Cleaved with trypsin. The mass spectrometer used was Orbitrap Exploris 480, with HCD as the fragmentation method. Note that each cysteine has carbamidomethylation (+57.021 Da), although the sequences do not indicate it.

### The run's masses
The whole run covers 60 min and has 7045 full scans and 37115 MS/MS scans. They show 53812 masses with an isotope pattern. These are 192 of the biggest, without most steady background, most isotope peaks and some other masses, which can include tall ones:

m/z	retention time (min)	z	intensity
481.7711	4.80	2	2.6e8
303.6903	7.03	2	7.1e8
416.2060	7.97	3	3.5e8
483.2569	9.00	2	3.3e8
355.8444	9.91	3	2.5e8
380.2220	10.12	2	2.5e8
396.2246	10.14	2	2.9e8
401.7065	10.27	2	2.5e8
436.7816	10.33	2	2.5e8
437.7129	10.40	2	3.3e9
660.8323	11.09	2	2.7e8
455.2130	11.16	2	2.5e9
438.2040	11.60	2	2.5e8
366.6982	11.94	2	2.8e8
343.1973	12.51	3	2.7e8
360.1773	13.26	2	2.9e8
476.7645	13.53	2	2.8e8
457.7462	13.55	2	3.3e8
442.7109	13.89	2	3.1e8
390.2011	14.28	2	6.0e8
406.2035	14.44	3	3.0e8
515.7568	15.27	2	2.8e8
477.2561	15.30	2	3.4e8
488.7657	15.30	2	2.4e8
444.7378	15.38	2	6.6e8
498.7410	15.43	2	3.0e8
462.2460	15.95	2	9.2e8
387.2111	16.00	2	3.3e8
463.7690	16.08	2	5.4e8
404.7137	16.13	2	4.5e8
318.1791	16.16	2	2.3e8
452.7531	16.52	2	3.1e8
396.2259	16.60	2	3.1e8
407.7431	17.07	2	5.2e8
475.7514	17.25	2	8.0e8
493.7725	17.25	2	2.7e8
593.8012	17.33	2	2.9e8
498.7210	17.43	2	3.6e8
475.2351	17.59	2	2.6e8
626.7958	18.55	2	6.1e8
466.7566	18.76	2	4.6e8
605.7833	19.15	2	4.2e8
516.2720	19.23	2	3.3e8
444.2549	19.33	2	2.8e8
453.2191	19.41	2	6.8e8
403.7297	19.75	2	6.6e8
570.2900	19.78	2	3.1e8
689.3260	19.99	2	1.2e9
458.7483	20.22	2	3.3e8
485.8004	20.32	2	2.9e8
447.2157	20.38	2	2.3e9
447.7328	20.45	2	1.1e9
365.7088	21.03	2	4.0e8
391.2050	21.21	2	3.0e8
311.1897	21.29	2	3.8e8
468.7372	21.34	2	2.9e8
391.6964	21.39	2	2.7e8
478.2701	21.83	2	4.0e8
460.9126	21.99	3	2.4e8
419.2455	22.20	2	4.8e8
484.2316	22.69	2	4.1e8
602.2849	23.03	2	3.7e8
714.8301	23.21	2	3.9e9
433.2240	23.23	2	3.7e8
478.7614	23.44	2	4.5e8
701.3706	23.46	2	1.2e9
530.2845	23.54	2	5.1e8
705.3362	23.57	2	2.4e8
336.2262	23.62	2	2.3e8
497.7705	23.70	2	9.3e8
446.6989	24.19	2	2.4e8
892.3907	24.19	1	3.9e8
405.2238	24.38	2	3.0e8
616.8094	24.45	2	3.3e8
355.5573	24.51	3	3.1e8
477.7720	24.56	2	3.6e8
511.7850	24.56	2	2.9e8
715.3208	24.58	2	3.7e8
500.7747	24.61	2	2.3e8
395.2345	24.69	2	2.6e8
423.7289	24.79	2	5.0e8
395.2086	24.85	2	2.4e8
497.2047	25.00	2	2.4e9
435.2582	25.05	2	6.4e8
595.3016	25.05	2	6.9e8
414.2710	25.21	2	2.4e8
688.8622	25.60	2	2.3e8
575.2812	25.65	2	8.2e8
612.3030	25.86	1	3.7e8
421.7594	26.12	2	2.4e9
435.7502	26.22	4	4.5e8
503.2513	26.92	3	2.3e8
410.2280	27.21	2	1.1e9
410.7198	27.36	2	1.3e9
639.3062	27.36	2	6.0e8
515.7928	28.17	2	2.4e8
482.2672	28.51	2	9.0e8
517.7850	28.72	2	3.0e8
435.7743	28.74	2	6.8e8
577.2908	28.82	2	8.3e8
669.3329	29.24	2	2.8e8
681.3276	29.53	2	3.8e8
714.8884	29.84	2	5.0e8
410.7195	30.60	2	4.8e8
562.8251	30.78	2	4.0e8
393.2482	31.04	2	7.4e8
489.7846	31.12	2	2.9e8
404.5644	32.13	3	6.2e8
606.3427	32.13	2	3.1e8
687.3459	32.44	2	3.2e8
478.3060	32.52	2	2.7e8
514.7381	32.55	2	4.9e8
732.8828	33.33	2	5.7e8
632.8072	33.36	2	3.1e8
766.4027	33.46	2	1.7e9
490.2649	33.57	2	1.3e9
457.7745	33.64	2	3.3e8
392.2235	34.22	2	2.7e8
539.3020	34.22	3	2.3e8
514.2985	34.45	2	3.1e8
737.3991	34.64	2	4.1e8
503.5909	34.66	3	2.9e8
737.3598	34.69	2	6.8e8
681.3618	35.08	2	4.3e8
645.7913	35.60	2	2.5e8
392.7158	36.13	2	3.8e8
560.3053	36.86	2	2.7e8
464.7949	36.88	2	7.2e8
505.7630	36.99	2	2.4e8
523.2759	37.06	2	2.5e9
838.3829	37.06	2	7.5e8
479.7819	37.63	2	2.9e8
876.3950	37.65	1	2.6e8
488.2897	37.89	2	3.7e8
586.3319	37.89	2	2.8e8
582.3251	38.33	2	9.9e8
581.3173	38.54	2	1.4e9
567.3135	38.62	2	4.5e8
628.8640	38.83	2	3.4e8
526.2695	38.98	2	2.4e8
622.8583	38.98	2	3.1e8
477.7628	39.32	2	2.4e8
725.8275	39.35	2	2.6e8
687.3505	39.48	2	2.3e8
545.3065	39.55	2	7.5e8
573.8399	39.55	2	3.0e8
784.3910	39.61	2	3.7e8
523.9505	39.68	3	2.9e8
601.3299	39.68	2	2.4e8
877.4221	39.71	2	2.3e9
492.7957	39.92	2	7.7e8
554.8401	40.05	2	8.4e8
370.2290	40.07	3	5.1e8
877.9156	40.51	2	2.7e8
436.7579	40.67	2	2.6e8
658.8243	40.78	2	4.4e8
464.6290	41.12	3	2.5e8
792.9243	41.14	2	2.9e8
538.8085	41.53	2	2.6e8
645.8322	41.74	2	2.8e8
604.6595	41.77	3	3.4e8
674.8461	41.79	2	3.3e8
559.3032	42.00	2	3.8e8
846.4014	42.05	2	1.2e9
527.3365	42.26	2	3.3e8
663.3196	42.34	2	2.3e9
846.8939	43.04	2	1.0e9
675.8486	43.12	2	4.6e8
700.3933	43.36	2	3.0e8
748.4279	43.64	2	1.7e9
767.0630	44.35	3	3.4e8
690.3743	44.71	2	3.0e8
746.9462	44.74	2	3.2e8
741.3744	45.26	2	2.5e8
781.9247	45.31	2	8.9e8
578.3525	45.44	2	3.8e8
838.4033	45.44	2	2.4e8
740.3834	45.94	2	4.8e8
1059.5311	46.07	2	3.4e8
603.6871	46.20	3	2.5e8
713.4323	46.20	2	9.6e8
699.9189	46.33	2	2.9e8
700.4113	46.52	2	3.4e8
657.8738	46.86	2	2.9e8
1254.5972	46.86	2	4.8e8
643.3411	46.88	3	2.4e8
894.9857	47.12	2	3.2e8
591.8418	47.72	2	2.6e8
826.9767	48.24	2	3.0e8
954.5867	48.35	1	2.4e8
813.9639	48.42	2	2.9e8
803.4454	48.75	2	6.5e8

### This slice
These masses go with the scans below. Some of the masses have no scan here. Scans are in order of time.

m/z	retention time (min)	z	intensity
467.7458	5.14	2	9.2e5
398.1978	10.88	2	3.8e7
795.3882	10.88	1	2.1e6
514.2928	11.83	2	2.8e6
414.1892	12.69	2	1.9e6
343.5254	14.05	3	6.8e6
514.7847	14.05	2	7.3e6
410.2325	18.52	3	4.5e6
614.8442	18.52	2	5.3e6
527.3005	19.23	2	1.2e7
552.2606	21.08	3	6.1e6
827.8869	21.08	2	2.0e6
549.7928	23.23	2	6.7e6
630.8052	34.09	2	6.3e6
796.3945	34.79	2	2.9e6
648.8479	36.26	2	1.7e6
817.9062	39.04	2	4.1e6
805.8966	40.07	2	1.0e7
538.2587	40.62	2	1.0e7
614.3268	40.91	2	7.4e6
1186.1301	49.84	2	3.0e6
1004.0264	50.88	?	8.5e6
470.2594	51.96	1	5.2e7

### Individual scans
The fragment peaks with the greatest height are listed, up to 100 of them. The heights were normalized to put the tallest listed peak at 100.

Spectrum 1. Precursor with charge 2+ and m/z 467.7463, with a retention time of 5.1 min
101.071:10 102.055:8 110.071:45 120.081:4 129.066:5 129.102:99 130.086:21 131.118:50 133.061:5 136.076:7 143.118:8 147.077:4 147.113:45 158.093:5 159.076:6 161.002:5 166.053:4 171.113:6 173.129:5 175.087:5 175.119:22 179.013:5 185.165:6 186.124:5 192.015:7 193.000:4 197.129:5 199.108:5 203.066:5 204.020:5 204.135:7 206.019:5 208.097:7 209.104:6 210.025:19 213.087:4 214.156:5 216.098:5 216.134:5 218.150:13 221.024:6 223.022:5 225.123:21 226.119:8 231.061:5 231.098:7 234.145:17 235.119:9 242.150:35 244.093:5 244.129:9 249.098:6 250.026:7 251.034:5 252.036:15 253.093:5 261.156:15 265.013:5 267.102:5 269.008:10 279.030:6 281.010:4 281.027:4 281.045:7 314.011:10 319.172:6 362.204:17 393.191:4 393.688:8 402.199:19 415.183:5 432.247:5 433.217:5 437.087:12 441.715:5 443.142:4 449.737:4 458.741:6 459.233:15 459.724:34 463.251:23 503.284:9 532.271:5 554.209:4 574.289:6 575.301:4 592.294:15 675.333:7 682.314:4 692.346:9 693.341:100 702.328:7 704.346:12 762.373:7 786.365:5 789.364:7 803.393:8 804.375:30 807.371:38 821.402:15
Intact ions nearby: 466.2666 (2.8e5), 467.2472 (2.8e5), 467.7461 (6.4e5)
Assignment: LQTETTNK [confident, 99%]
Fragment ions:
| m/z | ion |
|---|---|
| 693.34 | y6 |
| 129.10 | y1-H2O |
| 147.11 | y1 |
| 242.15 | b2 |
| 804.38 | y7-NH3 |
| 463.25 | y4 |
| 130.09 | y1-NH3 |
| 225.12 | b2-NH3 |
| 402.20 | y7-H2O 2+ |
| 362.20 | y3 |
| 592.29 | y5 |
| 261.16 | y2 |
| 821.40 | y7 |
| 459.23 | precursor-NH3 2+ |
| 101.07 | Q immonium |
| 244.13 | y2-NH3 |
| 803.39 | y7-H2O |
| 102.06 | E immonium |
| 675.33 | y6-H2O |
| 458.74 | precursor-H2O 2+ |
| 574.29 | y5-H2O |
| 214.16 | a2 |
Likely also present: KDDETLSK, 2+, precursor 468.24. Ions: y2 234.15, y6 692.35, b6 702.33, b7 789.36, y7 807.37

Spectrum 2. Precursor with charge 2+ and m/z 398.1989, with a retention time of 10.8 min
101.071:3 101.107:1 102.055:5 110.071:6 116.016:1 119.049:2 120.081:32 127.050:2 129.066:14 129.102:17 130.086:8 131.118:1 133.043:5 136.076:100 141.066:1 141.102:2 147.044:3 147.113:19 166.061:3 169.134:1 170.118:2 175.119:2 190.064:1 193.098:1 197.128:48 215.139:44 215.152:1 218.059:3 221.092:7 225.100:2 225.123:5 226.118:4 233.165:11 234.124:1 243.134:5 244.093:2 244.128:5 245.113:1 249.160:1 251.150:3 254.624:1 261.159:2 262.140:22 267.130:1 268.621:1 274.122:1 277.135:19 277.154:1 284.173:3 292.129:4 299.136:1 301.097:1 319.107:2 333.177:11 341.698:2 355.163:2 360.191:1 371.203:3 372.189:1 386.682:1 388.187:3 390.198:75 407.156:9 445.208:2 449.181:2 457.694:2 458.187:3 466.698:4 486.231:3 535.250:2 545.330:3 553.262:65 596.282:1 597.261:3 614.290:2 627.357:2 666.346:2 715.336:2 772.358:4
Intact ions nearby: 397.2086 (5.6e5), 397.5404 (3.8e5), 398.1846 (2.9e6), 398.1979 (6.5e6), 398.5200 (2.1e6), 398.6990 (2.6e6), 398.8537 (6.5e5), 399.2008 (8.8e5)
Assignment: EIYGADK [confident, 99%]
Fragment ions:
| m/z | ion |
|---|---|
| 136.08 | Y immonium |
| 390.20 | y4 |
| 553.26 | y5 |
| 215.14 | a2 |
| 262.14 | y2 |
| 277.14 | y5 2+ |
| 147.11 | y1 |
| 129.10 | y1-H2O |
| 129.07 | internal GA |
| 333.18 | y3 |
| 407.16 | internal YGAD |
| 130.09 | y1-NH3 |
| 221.09 | internal YG |
| 102.06 | a1 |
| 243.13 | b2 |
| 244.13 | y2-H2O |
| 225.12 | b2-H2O |
| 292.13 | internal YGA |
| 388.19 | b3-H2O |
| 101.07 | internal GA-CO |
| 535.25 | y5-H2O |
| 244.09 | internal GAD |
| 445.21 | b4-H2O |
| 666.35 | y6 |
| 372.19 | y4-H2O |
| 268.62 | y5-NH3 2+ |
| 193.10 | internal YG-CO |
| 101.11 | K immonium |
| 277.15 | internal IY |
| 249.16 | internal IY-CO |
| 245.11 | y2-NH3 |

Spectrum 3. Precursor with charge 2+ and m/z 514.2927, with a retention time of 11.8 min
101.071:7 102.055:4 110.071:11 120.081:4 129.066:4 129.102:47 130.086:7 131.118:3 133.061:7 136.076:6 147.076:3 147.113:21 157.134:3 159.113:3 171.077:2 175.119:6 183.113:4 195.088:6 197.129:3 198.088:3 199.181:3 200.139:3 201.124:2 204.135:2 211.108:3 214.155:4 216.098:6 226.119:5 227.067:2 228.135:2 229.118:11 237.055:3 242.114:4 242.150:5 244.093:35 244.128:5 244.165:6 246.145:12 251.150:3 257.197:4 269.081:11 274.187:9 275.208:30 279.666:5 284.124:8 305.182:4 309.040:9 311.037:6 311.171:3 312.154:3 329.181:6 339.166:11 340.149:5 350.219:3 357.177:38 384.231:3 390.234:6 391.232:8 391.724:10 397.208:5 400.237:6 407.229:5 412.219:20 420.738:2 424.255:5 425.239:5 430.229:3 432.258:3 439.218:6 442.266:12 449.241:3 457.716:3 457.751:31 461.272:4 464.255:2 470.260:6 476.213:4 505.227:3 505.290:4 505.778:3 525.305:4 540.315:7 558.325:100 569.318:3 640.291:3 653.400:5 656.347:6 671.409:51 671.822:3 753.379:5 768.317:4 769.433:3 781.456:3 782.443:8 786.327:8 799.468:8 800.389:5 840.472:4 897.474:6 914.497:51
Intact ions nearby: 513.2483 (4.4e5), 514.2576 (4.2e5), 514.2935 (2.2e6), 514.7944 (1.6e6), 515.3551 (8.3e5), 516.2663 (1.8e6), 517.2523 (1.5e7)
Assignment: LDQLPADKK [confident, 99%]
Fragment ions:
| m/z | ion |
|---|---|
| 558.33 | y5 |
| 671.41 | y6 |
| 914.50 | y8 |
| 129.10 | y1-H2O |
| 357.18 | b3 |
| 244.09 | internal DQ |
| 457.75 | y8 2+ |
| 275.21 | y2 |
| 147.11 | y1 |
| 412.22 | internal PADK |
| 442.27 | a4 |
| 339.17 | b3-H2O |
| 229.12 | b2 |
| 391.72 | y7-NH3 2+ |
| 284.12 | internal PAD |
| 391.23 | y7-H2O 2+ |
| 799.47 | y7 |
| 782.44 | y7-NH3 |
| 130.09 | y1-NH3 |
| 540.32 | y5-H2O |
| 101.07 | Q immonium |
| 390.23 | y3 |
| 470.26 | b4 |
| 216.10 | internal DQ-CO |
| 329.18 | a3 |
| 400.24 | y7 2+ |
| 897.47 | y8-NH3 |
| 340.15 | b3-NH3 |
| 244.13 | internal DK |
| 753.38 | b7 |
| 242.15 | internal QL |
| 279.67 | y5 2+ |
| 397.21 | internal LPAD |
| 653.40 | y6-H2O |
| 461.27 | y4 |
| 505.29 | precursor-H2O 2+ |
| 214.16 | internal QL-CO |
| 257.20 | y2-H2O |
| 449.24 | y8-NH3 2+ |
| 781.46 | y7-H2O |
| 505.78 | precursor-NH3 2+ |
| 211.11 | b2-H2O |
| 201.12 | a2 |

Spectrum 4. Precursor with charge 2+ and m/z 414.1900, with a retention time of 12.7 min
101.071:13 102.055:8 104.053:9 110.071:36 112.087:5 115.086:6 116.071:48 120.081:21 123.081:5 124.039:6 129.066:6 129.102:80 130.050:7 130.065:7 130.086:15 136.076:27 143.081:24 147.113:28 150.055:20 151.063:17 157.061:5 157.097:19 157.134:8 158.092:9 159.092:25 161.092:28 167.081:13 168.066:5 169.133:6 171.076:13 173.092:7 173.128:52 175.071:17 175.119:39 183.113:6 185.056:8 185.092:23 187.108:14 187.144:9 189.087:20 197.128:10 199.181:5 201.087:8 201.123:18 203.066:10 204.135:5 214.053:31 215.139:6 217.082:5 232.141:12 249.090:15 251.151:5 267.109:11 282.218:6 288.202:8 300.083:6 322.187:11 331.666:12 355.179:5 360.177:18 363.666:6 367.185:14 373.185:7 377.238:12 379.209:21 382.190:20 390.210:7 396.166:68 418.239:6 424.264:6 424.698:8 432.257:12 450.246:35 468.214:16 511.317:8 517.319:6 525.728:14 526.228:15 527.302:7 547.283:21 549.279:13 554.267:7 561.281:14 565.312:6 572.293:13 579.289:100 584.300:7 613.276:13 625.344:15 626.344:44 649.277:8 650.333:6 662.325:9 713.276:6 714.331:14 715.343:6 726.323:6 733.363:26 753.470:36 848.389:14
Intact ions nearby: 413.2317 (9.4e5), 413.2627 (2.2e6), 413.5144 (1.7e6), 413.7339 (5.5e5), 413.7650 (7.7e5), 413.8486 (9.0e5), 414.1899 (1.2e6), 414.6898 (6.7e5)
Assignment: TM[+15.9949]EAFGR [confident, 99%]
Fragment ions:
| m/z | ion |
|---|---|
| 579.29 | y5 |
| 175.12 | y1 |
| 450.25 | y4 |
| 185.09 | b2-CH4SO |
| 120.08 | F immonium |
| 379.21 | y3 |
| 382.19 | precursor-CH4SO 2+ |
| 249.09 | b2 |
| 561.28 | y5-H2O |
| 331.67 | y6-CH4SO 2+ |
| 232.14 | y2 |
| 662.33 | y6-CH4SO |
| 104.05 | M immonium |
| 158.09 | y1-NH3 |
| 102.06 | E immonium |
| 726.32 | y6 |
| 363.67 | y6 2+ |
| 112.09 | R-NH3 immonium |

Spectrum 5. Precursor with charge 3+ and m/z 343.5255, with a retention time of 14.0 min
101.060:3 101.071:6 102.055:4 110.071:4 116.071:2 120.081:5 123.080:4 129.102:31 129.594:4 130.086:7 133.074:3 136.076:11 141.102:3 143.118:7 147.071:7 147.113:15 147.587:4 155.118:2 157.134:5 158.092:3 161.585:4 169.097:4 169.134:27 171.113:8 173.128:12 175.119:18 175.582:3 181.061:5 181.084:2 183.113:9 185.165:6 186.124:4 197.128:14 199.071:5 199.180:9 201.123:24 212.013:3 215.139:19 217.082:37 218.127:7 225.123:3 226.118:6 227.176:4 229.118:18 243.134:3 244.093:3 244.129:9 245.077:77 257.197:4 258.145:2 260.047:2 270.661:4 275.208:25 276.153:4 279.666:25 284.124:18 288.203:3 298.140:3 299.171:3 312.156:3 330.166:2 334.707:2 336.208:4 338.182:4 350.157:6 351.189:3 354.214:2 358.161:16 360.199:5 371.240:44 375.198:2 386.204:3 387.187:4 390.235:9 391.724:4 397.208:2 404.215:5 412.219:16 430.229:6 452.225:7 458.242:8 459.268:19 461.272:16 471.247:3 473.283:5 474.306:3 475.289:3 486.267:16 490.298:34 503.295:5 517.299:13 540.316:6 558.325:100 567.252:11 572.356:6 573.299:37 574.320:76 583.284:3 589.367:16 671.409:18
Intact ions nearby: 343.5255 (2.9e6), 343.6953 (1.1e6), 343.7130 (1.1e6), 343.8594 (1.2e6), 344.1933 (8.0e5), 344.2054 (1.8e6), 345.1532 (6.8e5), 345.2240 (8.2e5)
Relative to scan 3, the neutral mass is about 0.98 Da heavier. The peaks in common include scan 3's b2, y1, y2, y3, y4, y5, y5 2+ and y6. Moved by the same mass, divided by the ion's charge: that scan's b3 to 358.16, b4 to 471.25, y8 2+ to 458.24.
Assignment: LDQ[+0.9840]LPADKK [confident, 99%]
Fragment ions:
| m/z | ion |
|---|---|
| 558.33 | y5 |
| 129.10 | y1-H2O |
| 279.67 | y5 2+ |
| 275.21 | y2 |
| 201.12 | a2 |
| 229.12 | b2 |
| 671.41 | y6 |
| 284.12 | internal PAD |
| 358.16 | b3 |
| 461.27 | y4 |
| 412.22 | internal PADK |
| 147.11 | y1 |
| 390.24 | y3 |
| 458.24 | y8 2+ |
| 130.09 | y1-NH3 |
| 540.32 | y5-H2O |
| 336.21 | y6 2+ |
| 391.72 | y7-H2O 2+ |
| 270.66 | y5-H2O 2+ |
| 257.20 | y2-H2O |
| 129.59 | y2-NH3 2+ |
| 471.25 | b4 |
| 330.17 | a3 |
| 397.21 | internal LPAD |

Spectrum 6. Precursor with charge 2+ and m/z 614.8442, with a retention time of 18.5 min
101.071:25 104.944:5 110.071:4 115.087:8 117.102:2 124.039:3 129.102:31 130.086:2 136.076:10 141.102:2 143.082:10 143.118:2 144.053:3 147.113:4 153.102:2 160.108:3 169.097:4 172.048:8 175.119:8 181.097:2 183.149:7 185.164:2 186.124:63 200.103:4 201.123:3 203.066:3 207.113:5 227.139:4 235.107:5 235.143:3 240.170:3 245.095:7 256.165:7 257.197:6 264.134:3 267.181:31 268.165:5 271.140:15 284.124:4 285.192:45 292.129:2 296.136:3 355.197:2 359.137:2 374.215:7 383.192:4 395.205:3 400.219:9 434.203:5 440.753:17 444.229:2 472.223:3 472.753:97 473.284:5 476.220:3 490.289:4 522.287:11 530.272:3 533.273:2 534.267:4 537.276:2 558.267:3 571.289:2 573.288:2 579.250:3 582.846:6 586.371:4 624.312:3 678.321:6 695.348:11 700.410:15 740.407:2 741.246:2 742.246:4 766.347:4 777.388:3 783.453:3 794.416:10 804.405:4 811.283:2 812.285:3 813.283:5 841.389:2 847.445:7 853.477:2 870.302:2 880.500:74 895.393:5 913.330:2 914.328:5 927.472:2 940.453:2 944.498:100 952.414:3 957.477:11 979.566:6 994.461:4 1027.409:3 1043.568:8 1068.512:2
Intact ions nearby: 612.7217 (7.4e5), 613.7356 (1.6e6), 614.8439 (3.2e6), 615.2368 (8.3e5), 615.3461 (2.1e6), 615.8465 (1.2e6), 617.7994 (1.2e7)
Assignment: GKVPM[+15.9949]NIVAQR [confident, 99%]
Fragment ions:
| m/z | ion |
|---|---|
| 944.50 | y8 |
| 472.75 | y8 2+ |
| 880.50 | y8-CH4SO |
| 186.12 | b2 |
| 285.19 | b3 |
| 267.18 | b3-H2O |
| 101.07 | Q immonium |
| 440.75 | y8-CH4SO 2+ |
| 700.41 | y6 |
| 522.29 | y9 2+ |
| 175.12 | y1 |
| 1043.57 | y9 |
| 374.22 | y3 |
| 847.45 | y7 |
| 245.10 | internal PM[+15.9949] |
| 979.57 | y9-CH4SO |
| 582.85 | precursor-CH4SO 2+ |
| 257.20 | a3 |
| 268.17 | b3-NH3 |
| 473.28 | y4 |
| 200.10 | internal AQ |
| 490.29 | y9-CH4SO 2+ |
| 169.10 | b2-NH3 |
| 586.37 | y5 |
| 472.22 | internal PM[+15.9949]NI |
| 927.47 | y8-NH3 |
| 359.14 | internal PM[+15.9949]N |
| 571.29 | internal PM[+15.9949]NIV |

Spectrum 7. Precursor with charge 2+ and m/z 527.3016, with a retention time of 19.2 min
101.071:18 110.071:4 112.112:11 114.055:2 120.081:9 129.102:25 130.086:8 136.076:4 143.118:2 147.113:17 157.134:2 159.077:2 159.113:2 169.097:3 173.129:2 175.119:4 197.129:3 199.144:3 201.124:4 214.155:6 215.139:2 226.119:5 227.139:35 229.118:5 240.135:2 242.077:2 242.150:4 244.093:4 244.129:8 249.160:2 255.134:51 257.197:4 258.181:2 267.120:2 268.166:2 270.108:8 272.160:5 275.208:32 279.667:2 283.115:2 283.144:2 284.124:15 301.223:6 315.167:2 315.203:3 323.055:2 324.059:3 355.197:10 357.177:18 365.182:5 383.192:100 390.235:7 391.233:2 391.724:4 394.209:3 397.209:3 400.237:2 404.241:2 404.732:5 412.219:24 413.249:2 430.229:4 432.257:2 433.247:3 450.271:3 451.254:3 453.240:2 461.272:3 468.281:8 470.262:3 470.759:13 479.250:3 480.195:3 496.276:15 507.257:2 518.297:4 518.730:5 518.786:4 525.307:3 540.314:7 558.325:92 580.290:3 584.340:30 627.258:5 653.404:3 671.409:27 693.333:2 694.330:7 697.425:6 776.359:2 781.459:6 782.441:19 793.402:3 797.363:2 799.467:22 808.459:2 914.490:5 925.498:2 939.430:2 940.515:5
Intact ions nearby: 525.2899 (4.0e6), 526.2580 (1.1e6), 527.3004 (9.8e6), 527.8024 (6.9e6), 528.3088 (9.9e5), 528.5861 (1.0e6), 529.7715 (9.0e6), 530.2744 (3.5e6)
Compared with scan 3, this peptide measures about 26.02 Da heavier. The peaks in common include scan 3's y3, y4, y5, y5 2+, y6, y7, y7 2+ and y8. Shifted by that mass: scan 3's b2 to 255.13, b3 to 383.19, b4 to 496.28.
Assignment: [+26.0157]-LDQLPADKK [likely, 65%]
Fragment ions:
| m/z | ion |
|---|---|
| 383.19 | b3 |
| 558.33 | y5 |
| 255.13 | b2 |
| 227.14 | a2 |
| 275.21 | y2 |
| 671.41 | y6 |
| 129.10 | y1-H2O |
| 412.22 | internal PADK |
| 799.47 | y7 |
| 782.44 | y7-NH3 |
| 101.07 | Q immonium |
| 357.18 | internal DQL |
| 147.11 | y1 |
| 284.12 | internal PAD |
| 496.28 | b4 |
| 112.11 | a1 |
| 355.20 | a3 |
| 468.28 | a4 |
| 244.13 | internal DK |
| 130.09 | y1-NH3 |
| 540.31 | y5-H2O |
| 390.24 | y3 |
| 214.16 | internal QL-CO |
| 781.46 | y7-H2O |
| 914.49 | y8 |
| 365.18 | b3-H2O |
| 391.72 | y7-NH3 2+ |
| 518.79 | precursor-NH3 2+ |
| 257.20 | y2-H2O |
| 242.15 | internal QL |
| 244.09 | internal DQ |
| 518.30 | precursor-H2O 2+ |
| 653.40 | y6-H2O |
| 397.21 | internal LPAD |
| 461.27 | y4 |
| 169.10 | internal PA |
| 479.25 | b4-NH3 |
| 391.23 | y7-H2O 2+ |
| 279.67 | y5 2+ |
| 315.17 | internal ADK |
| 400.24 | y7 2+ |
| 258.18 | y2-NH3 |

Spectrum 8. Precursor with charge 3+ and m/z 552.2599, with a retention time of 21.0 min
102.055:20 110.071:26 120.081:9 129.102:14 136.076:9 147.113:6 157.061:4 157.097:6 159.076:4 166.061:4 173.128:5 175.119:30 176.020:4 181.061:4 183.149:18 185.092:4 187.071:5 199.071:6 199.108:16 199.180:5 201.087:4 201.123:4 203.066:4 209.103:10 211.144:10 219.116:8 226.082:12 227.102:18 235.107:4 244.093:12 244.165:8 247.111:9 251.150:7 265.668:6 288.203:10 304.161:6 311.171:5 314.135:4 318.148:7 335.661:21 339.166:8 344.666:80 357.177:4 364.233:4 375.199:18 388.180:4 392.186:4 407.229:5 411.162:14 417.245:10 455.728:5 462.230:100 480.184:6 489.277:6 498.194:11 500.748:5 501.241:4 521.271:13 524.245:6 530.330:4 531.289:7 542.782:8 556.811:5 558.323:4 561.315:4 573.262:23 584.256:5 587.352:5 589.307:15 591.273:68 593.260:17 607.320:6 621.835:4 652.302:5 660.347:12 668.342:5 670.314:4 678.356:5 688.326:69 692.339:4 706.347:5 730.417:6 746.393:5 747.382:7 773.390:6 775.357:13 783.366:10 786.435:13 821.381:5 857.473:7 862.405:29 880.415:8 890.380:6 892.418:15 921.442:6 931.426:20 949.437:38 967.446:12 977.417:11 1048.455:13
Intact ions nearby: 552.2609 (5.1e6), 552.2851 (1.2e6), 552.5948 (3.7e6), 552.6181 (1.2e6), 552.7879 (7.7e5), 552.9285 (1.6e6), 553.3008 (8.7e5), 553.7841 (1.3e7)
Assignment: ENLIHASDSPESAER [confident, 99%]
Fragment ions:
| m/z | ion |
|---|---|
| 462.23 | y4 |
| 344.67 | y6 2+ |
| 688.33 | y6 |
| 591.27 | y5 |
| 949.44 | b9-H2O |
| 175.12 | y1 |
| 862.41 | b8-H2O |
| 110.07 | H immonium |
| 573.26 | y5-H2O |
| 335.66 | y6-H2O 2+ |
| 102.06 | a1 |
| 375.20 | y3 |
| 227.10 | internal PE |
| 593.26 | y11 2+ |
| 199.11 | internal PE-CO |
| 589.31 | b5-H2O |
| 411.16 | internal HASD |
| 1048.46 | y10 |
| 775.36 | y7 |
| 967.45 | b9 |
| 244.09 | b2 |
| 660.35 | b6-H2O |
| 226.08 | b2-H2O |
| 977.42 | y9 |
| 209.10 | internal HA |
| 339.17 | b3-H2O |
| 880.42 | b8 |
| 251.15 | internal IH |
| 747.38 | b7-H2O |
| 607.32 | b5 |
| 304.16 | y2 |
| 524.25 | b10-NH3 2+ |
| 890.38 | y8 |
| 157.10 | internal SP-CO |
| 706.35 | y13 2+ |
| 678.36 | b6 |
| 584.26 | y11-H2O 2+ |
| 670.31 | y6-H2O |
| 364.23 | internal LIH |
| 201.09 | internal AE |
| 159.08 | internal AS |
| 203.07 | internal SD |
| 357.18 | b3 |
| 314.14 | internal SPE |
| 388.18 | y7 2+ |
| 185.09 | internal SP |

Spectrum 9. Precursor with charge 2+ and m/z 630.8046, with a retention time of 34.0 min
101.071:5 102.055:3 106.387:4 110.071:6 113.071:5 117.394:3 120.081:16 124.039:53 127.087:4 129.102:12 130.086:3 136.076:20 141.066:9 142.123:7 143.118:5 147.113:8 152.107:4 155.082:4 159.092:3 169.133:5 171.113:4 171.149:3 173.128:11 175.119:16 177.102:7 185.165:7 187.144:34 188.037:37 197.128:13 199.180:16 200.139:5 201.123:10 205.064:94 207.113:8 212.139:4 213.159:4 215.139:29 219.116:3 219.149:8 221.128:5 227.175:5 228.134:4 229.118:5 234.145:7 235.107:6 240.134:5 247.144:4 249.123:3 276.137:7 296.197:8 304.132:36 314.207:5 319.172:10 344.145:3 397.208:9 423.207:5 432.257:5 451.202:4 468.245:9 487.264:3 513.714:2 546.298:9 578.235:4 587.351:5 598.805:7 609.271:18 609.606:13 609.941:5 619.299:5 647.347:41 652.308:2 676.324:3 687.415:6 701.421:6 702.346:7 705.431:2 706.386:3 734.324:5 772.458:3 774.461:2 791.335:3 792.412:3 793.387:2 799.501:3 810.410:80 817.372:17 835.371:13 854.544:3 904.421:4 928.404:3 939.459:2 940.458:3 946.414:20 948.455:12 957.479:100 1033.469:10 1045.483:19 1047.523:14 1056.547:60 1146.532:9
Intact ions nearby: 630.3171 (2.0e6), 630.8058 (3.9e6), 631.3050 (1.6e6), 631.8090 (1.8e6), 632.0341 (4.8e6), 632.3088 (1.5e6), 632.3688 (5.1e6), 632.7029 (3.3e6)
Assignment: GM[+15.9949]VFYTNLGSR [confident, 99%]
Fragment ions:
| m/z | ion |
|---|---|
| 957.48 | y8 |
| 205.06 | b2 |
| 810.41 | y7 |
| 1056.55 | y9 |
| 647.35 | y6 |
| 304.13 | b3 |
| 136.08 | Y immonium |
| 120.08 | F immonium |
| 175.12 | y1 |
| 319.17 | y3 |
| 546.30 | y5 |
| 141.07 | b2-CH4SO |
| 219.15 | internal VF-CO |
| 598.81 | precursor-CH4SO 2+ |
| 276.14 | a3 |
| 143.12 | internal LG-CO |
| 240.13 | b3-CH4SO |
| 200.14 | internal NL-CO |
| 432.26 | y4 |
| 423.21 | a4 |
| 247.14 | internal VF |
| 171.11 | internal LG |
| 228.13 | internal NL |
| 451.20 | b4 |
| 940.46 | y8-NH3 |
| 793.39 | y7-NH3 |
| 939.46 | y8-H2O |

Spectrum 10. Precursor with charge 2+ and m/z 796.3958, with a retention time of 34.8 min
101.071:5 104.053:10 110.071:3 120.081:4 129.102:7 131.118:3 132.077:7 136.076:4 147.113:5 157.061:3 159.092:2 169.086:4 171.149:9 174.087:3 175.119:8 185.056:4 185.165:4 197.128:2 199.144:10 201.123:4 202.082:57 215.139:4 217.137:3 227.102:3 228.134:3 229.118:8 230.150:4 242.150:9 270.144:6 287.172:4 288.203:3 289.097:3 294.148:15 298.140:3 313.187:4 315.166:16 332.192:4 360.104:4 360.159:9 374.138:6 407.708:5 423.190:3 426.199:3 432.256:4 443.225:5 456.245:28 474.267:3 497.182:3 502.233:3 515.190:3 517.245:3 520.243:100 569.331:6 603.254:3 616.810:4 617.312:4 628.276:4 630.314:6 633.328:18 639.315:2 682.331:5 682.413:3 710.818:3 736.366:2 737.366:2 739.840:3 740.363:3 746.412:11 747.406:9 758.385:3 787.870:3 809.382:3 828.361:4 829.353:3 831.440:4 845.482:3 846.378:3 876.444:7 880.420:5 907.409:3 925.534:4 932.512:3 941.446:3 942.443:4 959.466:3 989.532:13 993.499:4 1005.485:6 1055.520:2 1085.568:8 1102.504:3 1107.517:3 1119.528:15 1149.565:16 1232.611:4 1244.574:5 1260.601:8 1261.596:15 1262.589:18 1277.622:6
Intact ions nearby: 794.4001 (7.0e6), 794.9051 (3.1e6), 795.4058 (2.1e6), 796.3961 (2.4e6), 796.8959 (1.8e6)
Assignment: SNIQCGSVLLPEM[+15.9949]K [confident, 99%]
Fragment ions:
| m/z | ion |
|---|---|
| 520.24 | y4 |
| 202.08 | b2 |
| 456.25 | y4-CH4SO |
| 633.33 | y5 |
| 1149.57 | y10 |
| 315.17 | b3 |
| 294.15 | y2 |
| 989.53 | y9 |
| 746.41 | y6 |
| 104.05 | M immonium |
| 242.15 | internal IQ |
| 1085.57 | y10-CH4SO |
| 1260.60 | y11-NH3 |
| 129.10 | y1-H2O |
| 374.14 | internal PEM[+15.9949] |
| 1277.62 | y11 |
| 569.33 | y5-CH4SO |
| 630.31 | y11-H2O 2+ |
| 443.23 | b4 |
| 101.07 | Q immonium |
| 147.11 | y1 |
| 942.44 | b9-NH3 |
| 287.17 | a3 |
| 925.53 | y9-CH4SO |
| 828.36 | b8-H2O |
| 185.06 | b2-NH3 |
| 230.15 | y2-CH4SO |
| 959.47 | b9 |
| 502.23 | y4-H2O |
| 845.48 | y7 |
| 846.38 | b8 |
| 423.19 | y3 |
| 682.41 | y6-CH4SO |
| 829.35 | b8-NH3 |
| 289.10 | internal QC |
| 932.51 | y8 |
| 941.45 | b9-H2O |
| 227.10 | internal PE |
| 298.14 | b3-NH3 |
| 174.09 | a2 |
| 603.25 | b5 |
| 228.13 | internal NI |
| 426.20 | b4-NH3 |
| 639.32 | y11 2+ |
| 1055.52 | b10-NH3 |

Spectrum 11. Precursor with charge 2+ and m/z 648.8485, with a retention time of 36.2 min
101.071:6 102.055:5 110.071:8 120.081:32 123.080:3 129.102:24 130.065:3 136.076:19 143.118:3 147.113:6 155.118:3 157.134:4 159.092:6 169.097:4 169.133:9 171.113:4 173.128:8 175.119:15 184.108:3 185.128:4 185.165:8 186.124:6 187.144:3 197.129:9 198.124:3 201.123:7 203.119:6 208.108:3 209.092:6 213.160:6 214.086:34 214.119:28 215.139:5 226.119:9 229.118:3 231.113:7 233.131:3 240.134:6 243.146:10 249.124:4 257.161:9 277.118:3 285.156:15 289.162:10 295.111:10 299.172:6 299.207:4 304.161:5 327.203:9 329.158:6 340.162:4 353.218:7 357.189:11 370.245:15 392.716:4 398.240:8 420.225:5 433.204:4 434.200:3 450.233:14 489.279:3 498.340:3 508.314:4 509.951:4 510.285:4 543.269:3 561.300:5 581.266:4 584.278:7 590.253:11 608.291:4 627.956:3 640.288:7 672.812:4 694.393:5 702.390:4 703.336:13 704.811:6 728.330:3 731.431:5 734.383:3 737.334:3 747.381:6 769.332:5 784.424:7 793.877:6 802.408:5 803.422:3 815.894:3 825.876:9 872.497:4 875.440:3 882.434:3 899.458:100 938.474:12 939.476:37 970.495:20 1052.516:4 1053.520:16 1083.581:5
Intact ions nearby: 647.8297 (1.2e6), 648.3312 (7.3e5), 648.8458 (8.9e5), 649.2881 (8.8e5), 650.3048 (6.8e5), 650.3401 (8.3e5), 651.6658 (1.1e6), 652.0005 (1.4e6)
Assignment: GGVLAPVIGEDNR [confident, 99%]
Fragment ions:
| m/z | ion |
|---|---|
| 899.46 | y8 |
| 214.12 | b3 |
| 970.50 | y9 |
| 175.12 | y1 |
| 370.25 | a5 |
| 450.23 | y8 2+ |
| 703.34 | y6 |
| 590.25 | y5 |
| 289.16 | y2 |
| 327.20 | b4 |
| 398.24 | b5 |
| 186.12 | a3 |
| 802.41 | y7 |
| 1083.58 | y10 |
| 102.06 | E immonium |
| 299.21 | a4 |
| 882.43 | y8-NH3 |

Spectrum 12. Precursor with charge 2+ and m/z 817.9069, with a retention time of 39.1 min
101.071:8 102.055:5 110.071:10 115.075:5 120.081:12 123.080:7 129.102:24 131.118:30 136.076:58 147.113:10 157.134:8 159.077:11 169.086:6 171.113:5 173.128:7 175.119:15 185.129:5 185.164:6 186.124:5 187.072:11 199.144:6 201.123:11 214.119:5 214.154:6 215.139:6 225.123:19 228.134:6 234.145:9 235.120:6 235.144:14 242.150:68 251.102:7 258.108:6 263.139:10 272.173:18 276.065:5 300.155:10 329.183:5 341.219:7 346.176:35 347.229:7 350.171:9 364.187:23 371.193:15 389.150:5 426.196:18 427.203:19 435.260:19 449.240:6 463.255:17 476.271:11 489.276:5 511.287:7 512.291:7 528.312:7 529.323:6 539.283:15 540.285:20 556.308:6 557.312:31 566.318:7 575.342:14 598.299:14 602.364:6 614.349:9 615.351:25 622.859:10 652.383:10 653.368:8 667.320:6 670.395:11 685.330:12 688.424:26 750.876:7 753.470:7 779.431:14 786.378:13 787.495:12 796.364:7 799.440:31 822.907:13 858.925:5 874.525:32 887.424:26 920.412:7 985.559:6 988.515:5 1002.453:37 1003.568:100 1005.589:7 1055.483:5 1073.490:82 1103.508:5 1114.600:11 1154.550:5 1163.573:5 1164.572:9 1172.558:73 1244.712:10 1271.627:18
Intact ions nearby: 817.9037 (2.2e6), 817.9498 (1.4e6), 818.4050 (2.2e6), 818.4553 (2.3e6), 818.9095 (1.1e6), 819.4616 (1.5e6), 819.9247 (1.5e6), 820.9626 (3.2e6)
Assignment: LSYVVADTTSPYYR [confident, 99%]
Fragment ions:
| m/z | ion |
|---|---|
| 1073.49 | y9 |
| 1172.56 | y10 |
| 136.08 | Y immonium |
| 1002.45 | y8 |
| 346.18 | b3-H2O |
| 887.42 | y7 |
| 615.35 | b6-H2O |
| 364.19 | b3 |
| 435.26 | a4 |
| 1271.63 | y11 |
| 463.26 | b4 |
| 175.12 | y1 |
| 598.30 | y4 |
| 786.38 | y6 |
| 685.33 | y5 |
| 201.12 | b2 |
| 350.17 | internal SYV |
| 173.13 | a2 |
| 449.24 | internal SYVV |
| 667.32 | y5-H2O |
| 1055.48 | y9-H2O |
| 1154.55 | y10-H2O |

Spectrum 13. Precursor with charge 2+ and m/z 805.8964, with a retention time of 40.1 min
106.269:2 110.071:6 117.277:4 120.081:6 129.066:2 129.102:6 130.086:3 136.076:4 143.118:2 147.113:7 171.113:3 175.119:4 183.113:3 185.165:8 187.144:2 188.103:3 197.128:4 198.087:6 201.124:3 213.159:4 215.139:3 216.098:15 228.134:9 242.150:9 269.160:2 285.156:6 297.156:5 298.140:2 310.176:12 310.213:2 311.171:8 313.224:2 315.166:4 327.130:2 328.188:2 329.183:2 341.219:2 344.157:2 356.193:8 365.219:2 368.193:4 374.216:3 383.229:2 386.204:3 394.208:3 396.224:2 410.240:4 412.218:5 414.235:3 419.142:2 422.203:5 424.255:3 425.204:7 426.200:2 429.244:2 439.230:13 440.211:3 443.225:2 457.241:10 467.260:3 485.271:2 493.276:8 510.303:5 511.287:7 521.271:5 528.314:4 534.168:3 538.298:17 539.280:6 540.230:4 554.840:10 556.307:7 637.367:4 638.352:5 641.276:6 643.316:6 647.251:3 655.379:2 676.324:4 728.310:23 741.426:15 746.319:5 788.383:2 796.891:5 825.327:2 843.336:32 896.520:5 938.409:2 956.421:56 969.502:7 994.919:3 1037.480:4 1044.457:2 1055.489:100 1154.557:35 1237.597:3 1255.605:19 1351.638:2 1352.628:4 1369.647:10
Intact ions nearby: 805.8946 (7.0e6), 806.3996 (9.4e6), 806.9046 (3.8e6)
Assignment: AGLNTVVLDSTDDYK [confident, 99%]
Fragment ions:
| m/z | ion |
|---|---|
| 1055.49 | y9 |
| 956.42 | y8 |
| 1154.56 | y10 |
| 843.34 | y7 |
| 728.31 | y6 |
| 1255.61 | y11 |
| 538.30 | b6-H2O |
| 216.10 | internal NT |
| 439.23 | b5-H2O |
| 310.18 | y2 |
| 1369.65 | y12 |
| 457.24 | b5 |
| 242.15 | b3 |
| 228.13 | internal LN |
| 311.17 | internal LNT-H2O |
| 185.17 | internal VL-CO |
| 356.19 | b4 |
| 425.20 | y3 |
| 556.31 | b6 |
| 147.11 | y1 |
| 641.28 | y5 |
| 198.09 | internal NT-H2O |
| 539.28 | b6-NH3 |
| 129.10 | y1-H2O |
| 285.16 | internal GLN |
| 796.89 | precursor-H2O 2+ |
| 297.16 | internal NTV-H2O |
| 638.35 | b7-NH3 |
| 1352.63 | y12-NH3 |
| 637.37 | b7-H2O |
| 676.32 | y12-H2O 2+ |
| 136.08 | Y immonium |
| 540.23 | y4 |
| 528.31 | a6 |
| 1037.48 | y9-H2O |
| 213.16 | internal VL |
| 315.17 | internal NTV |
| 130.09 | y1-NH3 |
| 386.20 | internal GLNT |
| 440.21 | b5-NH3 |
| 183.11 | internal TV-H2O |
| 171.11 | internal GL |
| 1237.60 | y11-H2O |
| 188.10 | internal NT-CO |
| 414.24 | internal NTVV |
| 201.12 | internal TV |
| 328.19 | internal VLD |
| 143.12 | internal GL-CO |
| 1351.64 | y12-H2O |
| 429.24 | a5 |
| 825.33 | y7-H2O |
| 129.07 | b2 |
| 329.18 | internal LNT |
| 655.38 | b7 |
| 938.41 | y8-H2O |
| 419.14 | internal DSTD |

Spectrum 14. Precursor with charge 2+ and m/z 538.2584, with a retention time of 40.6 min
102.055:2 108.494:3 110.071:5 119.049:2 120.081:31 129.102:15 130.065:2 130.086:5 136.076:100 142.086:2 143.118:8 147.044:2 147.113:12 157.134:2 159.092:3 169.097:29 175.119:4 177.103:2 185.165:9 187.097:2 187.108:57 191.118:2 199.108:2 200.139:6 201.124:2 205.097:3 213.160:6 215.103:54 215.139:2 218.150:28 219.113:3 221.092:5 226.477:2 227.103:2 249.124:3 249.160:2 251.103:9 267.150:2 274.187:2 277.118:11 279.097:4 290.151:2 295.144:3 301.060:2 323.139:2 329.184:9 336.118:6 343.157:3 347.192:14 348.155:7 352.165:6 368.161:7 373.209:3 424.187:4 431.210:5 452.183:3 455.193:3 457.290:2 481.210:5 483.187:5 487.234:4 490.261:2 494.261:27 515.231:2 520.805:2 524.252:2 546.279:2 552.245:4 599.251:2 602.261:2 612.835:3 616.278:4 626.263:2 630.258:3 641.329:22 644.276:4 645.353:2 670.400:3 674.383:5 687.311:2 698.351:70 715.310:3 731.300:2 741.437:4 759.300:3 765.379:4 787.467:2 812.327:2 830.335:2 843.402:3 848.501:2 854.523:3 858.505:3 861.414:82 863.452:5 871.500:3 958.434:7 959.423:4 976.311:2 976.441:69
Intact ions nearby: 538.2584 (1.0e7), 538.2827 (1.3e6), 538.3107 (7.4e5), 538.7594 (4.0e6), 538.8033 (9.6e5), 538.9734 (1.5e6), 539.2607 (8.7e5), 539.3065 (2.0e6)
Assignment: VDYGFFEAK [confident, 99%]
Fragment ions:
| m/z | ion |
|---|---|
| 136.08 | Y immonium |
| 861.41 | y7 |
| 698.35 | y6 |
| 976.44 | y8 |
| 187.11 | a2 |
| 215.10 | b2 |
| 120.08 | F immonium |
| 218.15 | y2 |
| 494.26 | y4 |
| 641.33 | y5 |
| 129.10 | y1-H2O |
| 347.19 | y3 |
| 147.11 | y1 |
| 277.12 | internal FE |
| 329.18 | y3-H2O |
| 251.10 | internal DY-CO |
| 368.16 | internal YGF |
| 958.43 | y8-H2O |
| 348.16 | internal FEA |
| 336.12 | internal DYG |
| 352.17 | internal GFF |
| 200.14 | y2-H2O |
| 130.09 | y1-NH3 |
| 221.09 | internal YG |
| 431.21 | y7 2+ |
| 481.21 | internal GFFE |
| 483.19 | internal DYGF |
| 959.42 | y8-NH3 |
| 279.10 | internal DY |
| 424.19 | internal FFE |
| 295.14 | internal FF |
| 205.10 | internal GF |
| 843.40 | y7-H2O |
| 249.12 | internal FE-CO |
| 201.12 | y2-NH3 |
| 515.23 | internal YGFF |
| 267.15 | internal FF-CO |
| 102.06 | E immonium |
| 177.10 | internal GF-CO |

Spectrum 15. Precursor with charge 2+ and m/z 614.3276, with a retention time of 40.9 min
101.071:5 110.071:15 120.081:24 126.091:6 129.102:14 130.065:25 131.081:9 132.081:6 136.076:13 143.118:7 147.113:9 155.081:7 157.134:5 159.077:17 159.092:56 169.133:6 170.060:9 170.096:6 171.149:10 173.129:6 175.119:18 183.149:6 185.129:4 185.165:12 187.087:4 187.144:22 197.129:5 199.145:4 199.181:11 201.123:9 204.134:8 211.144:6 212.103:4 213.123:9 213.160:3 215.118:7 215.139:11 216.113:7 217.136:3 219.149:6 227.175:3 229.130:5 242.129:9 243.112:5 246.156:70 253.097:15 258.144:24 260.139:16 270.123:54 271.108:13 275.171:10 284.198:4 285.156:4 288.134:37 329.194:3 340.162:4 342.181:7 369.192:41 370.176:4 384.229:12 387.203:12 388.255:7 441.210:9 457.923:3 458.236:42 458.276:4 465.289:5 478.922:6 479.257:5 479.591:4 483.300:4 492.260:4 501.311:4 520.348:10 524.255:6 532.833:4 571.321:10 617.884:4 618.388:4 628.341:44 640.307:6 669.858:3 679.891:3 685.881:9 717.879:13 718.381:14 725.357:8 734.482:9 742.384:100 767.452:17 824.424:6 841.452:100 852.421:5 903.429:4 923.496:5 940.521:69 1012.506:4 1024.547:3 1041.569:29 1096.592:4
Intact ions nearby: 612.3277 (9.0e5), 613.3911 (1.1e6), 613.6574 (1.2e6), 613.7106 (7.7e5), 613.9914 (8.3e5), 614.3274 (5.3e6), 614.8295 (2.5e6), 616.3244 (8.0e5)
Assignment: WTVVNGLPDAR [confident, 99%]
Fragment ions:
| m/z | ion |
|---|---|
| 742.38 | y7 |
| 841.45 | y8 |
| 246.16 | y2 |
| 940.52 | y9 |
| 159.09 | W immonium |
| 270.12 | b2-H2O |
| 628.34 | y6 |
| 458.24 | y4 |
| 369.19 | b3-H2O |
| 288.13 | b2 |
| 1041.57 | y10 |
| 175.12 | y1 |
| 260.14 | a2 |
| 387.20 | b3 |
| 171.15 | internal VV-CO |
| 571.32 | y5 |
| 201.12 | internal TV |
| 441.21 | y4-NH3 |
| 725.36 | y7-NH3 |
| 211.14 | internal LP |
| 173.13 | internal TV-CO |
| 183.15 | internal LP-CO |
| 640.31 | b6-NH3 |
| 824.42 | y8-NH3 |
| 229.13 | y2-NH3 |
| 923.50 | y9-NH3 |
| 199.15 | internal VV |
| 285.16 | internal NGL |
| 1024.55 | y10-NH3 |

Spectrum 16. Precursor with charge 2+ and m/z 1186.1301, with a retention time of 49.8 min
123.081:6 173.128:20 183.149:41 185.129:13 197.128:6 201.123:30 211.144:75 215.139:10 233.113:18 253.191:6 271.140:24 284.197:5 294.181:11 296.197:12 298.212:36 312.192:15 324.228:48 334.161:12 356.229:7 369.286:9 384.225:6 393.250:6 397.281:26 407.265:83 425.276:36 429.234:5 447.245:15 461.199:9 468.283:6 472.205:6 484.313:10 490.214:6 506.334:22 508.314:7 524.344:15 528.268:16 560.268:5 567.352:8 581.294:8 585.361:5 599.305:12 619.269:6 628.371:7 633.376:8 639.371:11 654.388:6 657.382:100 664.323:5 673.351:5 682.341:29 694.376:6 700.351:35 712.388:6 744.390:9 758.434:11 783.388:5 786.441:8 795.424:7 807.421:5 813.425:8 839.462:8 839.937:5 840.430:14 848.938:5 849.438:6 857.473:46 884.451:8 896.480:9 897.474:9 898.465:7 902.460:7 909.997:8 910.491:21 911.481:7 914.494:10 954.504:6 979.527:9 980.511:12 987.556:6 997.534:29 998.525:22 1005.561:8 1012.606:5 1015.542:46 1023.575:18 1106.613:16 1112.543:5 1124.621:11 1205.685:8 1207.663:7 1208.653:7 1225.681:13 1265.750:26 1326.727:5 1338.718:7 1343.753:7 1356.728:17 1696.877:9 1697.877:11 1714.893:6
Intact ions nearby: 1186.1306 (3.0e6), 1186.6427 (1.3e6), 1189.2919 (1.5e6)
Assignment: LAIVSTSNAGTPLTTDATPLLTVD [confident, 99%]
Fragment ions:
| m/z | ion |
|---|---|
| 657.38 | y6 |
| 324.23 | internal PLL |
| 1015.54 | b11 |
| 857.47 | b9 |
| 298.21 | b3 |
| 425.28 | internal TPLL |
| 997.53 | b11-H2O |
| 397.28 | b4 |
| 233.11 | y2 |
| 1356.73 | y13 |
| 528.27 | internal PLTTD |
| 524.34 | internal PLLTV |
| 312.19 | internal TPL |
| 447.25 | y4 |
| 185.13 | b2 |
| 1225.68 | b13 |
| 599.31 | internal PLTTDA |
| 334.16 | y3 |
| 758.43 | y7 |
| 639.37 | y6-H2O |
| 294.18 | internal TPL-H2O |
| 1697.88 | b18-H2O M+1 |
| 484.31 | b5 |
| 914.49 | b10 |
| 1696.88 | b18-H2O |
| 369.29 | a4 |
| 897.47 | b10-NH3 |
| 896.48 | b10-H2O |
| 839.46 | b9-H2O |
| 567.35 | b6-H2O |
| 786.44 | b8 |
| 1338.72 | y13-H2O |
| 1208.65 | b13-NH3 |
| 1207.66 | b13-H2O |
| 654.39 | b7-H2O |
| 1714.89 | b18 |
| 1326.73 | b14 |
| 585.36 | b6 |
| 284.20 | internal AIV |
| 429.23 | y4-H2O |

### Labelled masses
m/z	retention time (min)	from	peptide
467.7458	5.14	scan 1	LQTETTNK
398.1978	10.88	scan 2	EIYGADK
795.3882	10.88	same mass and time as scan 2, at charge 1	EIYGADK
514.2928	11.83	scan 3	LDQLPADKK
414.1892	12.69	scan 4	TM[+15.9949]EAFGR
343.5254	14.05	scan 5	LDQ[+0.9840]LPADKK
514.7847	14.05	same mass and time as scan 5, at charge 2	LDQ[+0.9840]LPADKK
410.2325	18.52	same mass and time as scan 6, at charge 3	GKVPM[+15.9949]NIVAQR
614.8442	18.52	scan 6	GKVPM[+15.9949]NIVAQR
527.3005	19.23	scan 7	[+26.0157]-LDQLPADKK (uncertain)
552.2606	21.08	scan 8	ENLIHASDSPESAER
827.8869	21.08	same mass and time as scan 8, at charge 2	ENLIHASDSPESAER
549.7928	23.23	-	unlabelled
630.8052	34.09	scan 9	GM[+15.9949]VFYTNLGSR
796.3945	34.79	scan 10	SNIQCGSVLLPEM[+15.9949]K
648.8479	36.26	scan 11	GGVLAPVIGEDNR
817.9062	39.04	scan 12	LSYVVADTTSPYYR
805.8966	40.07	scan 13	AGLNTVVLDSTDDYK
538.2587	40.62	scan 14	VDYGFFEAK
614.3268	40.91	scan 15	WTVVNGLPDAR
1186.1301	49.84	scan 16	LAIVSTSNAGTPLTTDATPLLTVD
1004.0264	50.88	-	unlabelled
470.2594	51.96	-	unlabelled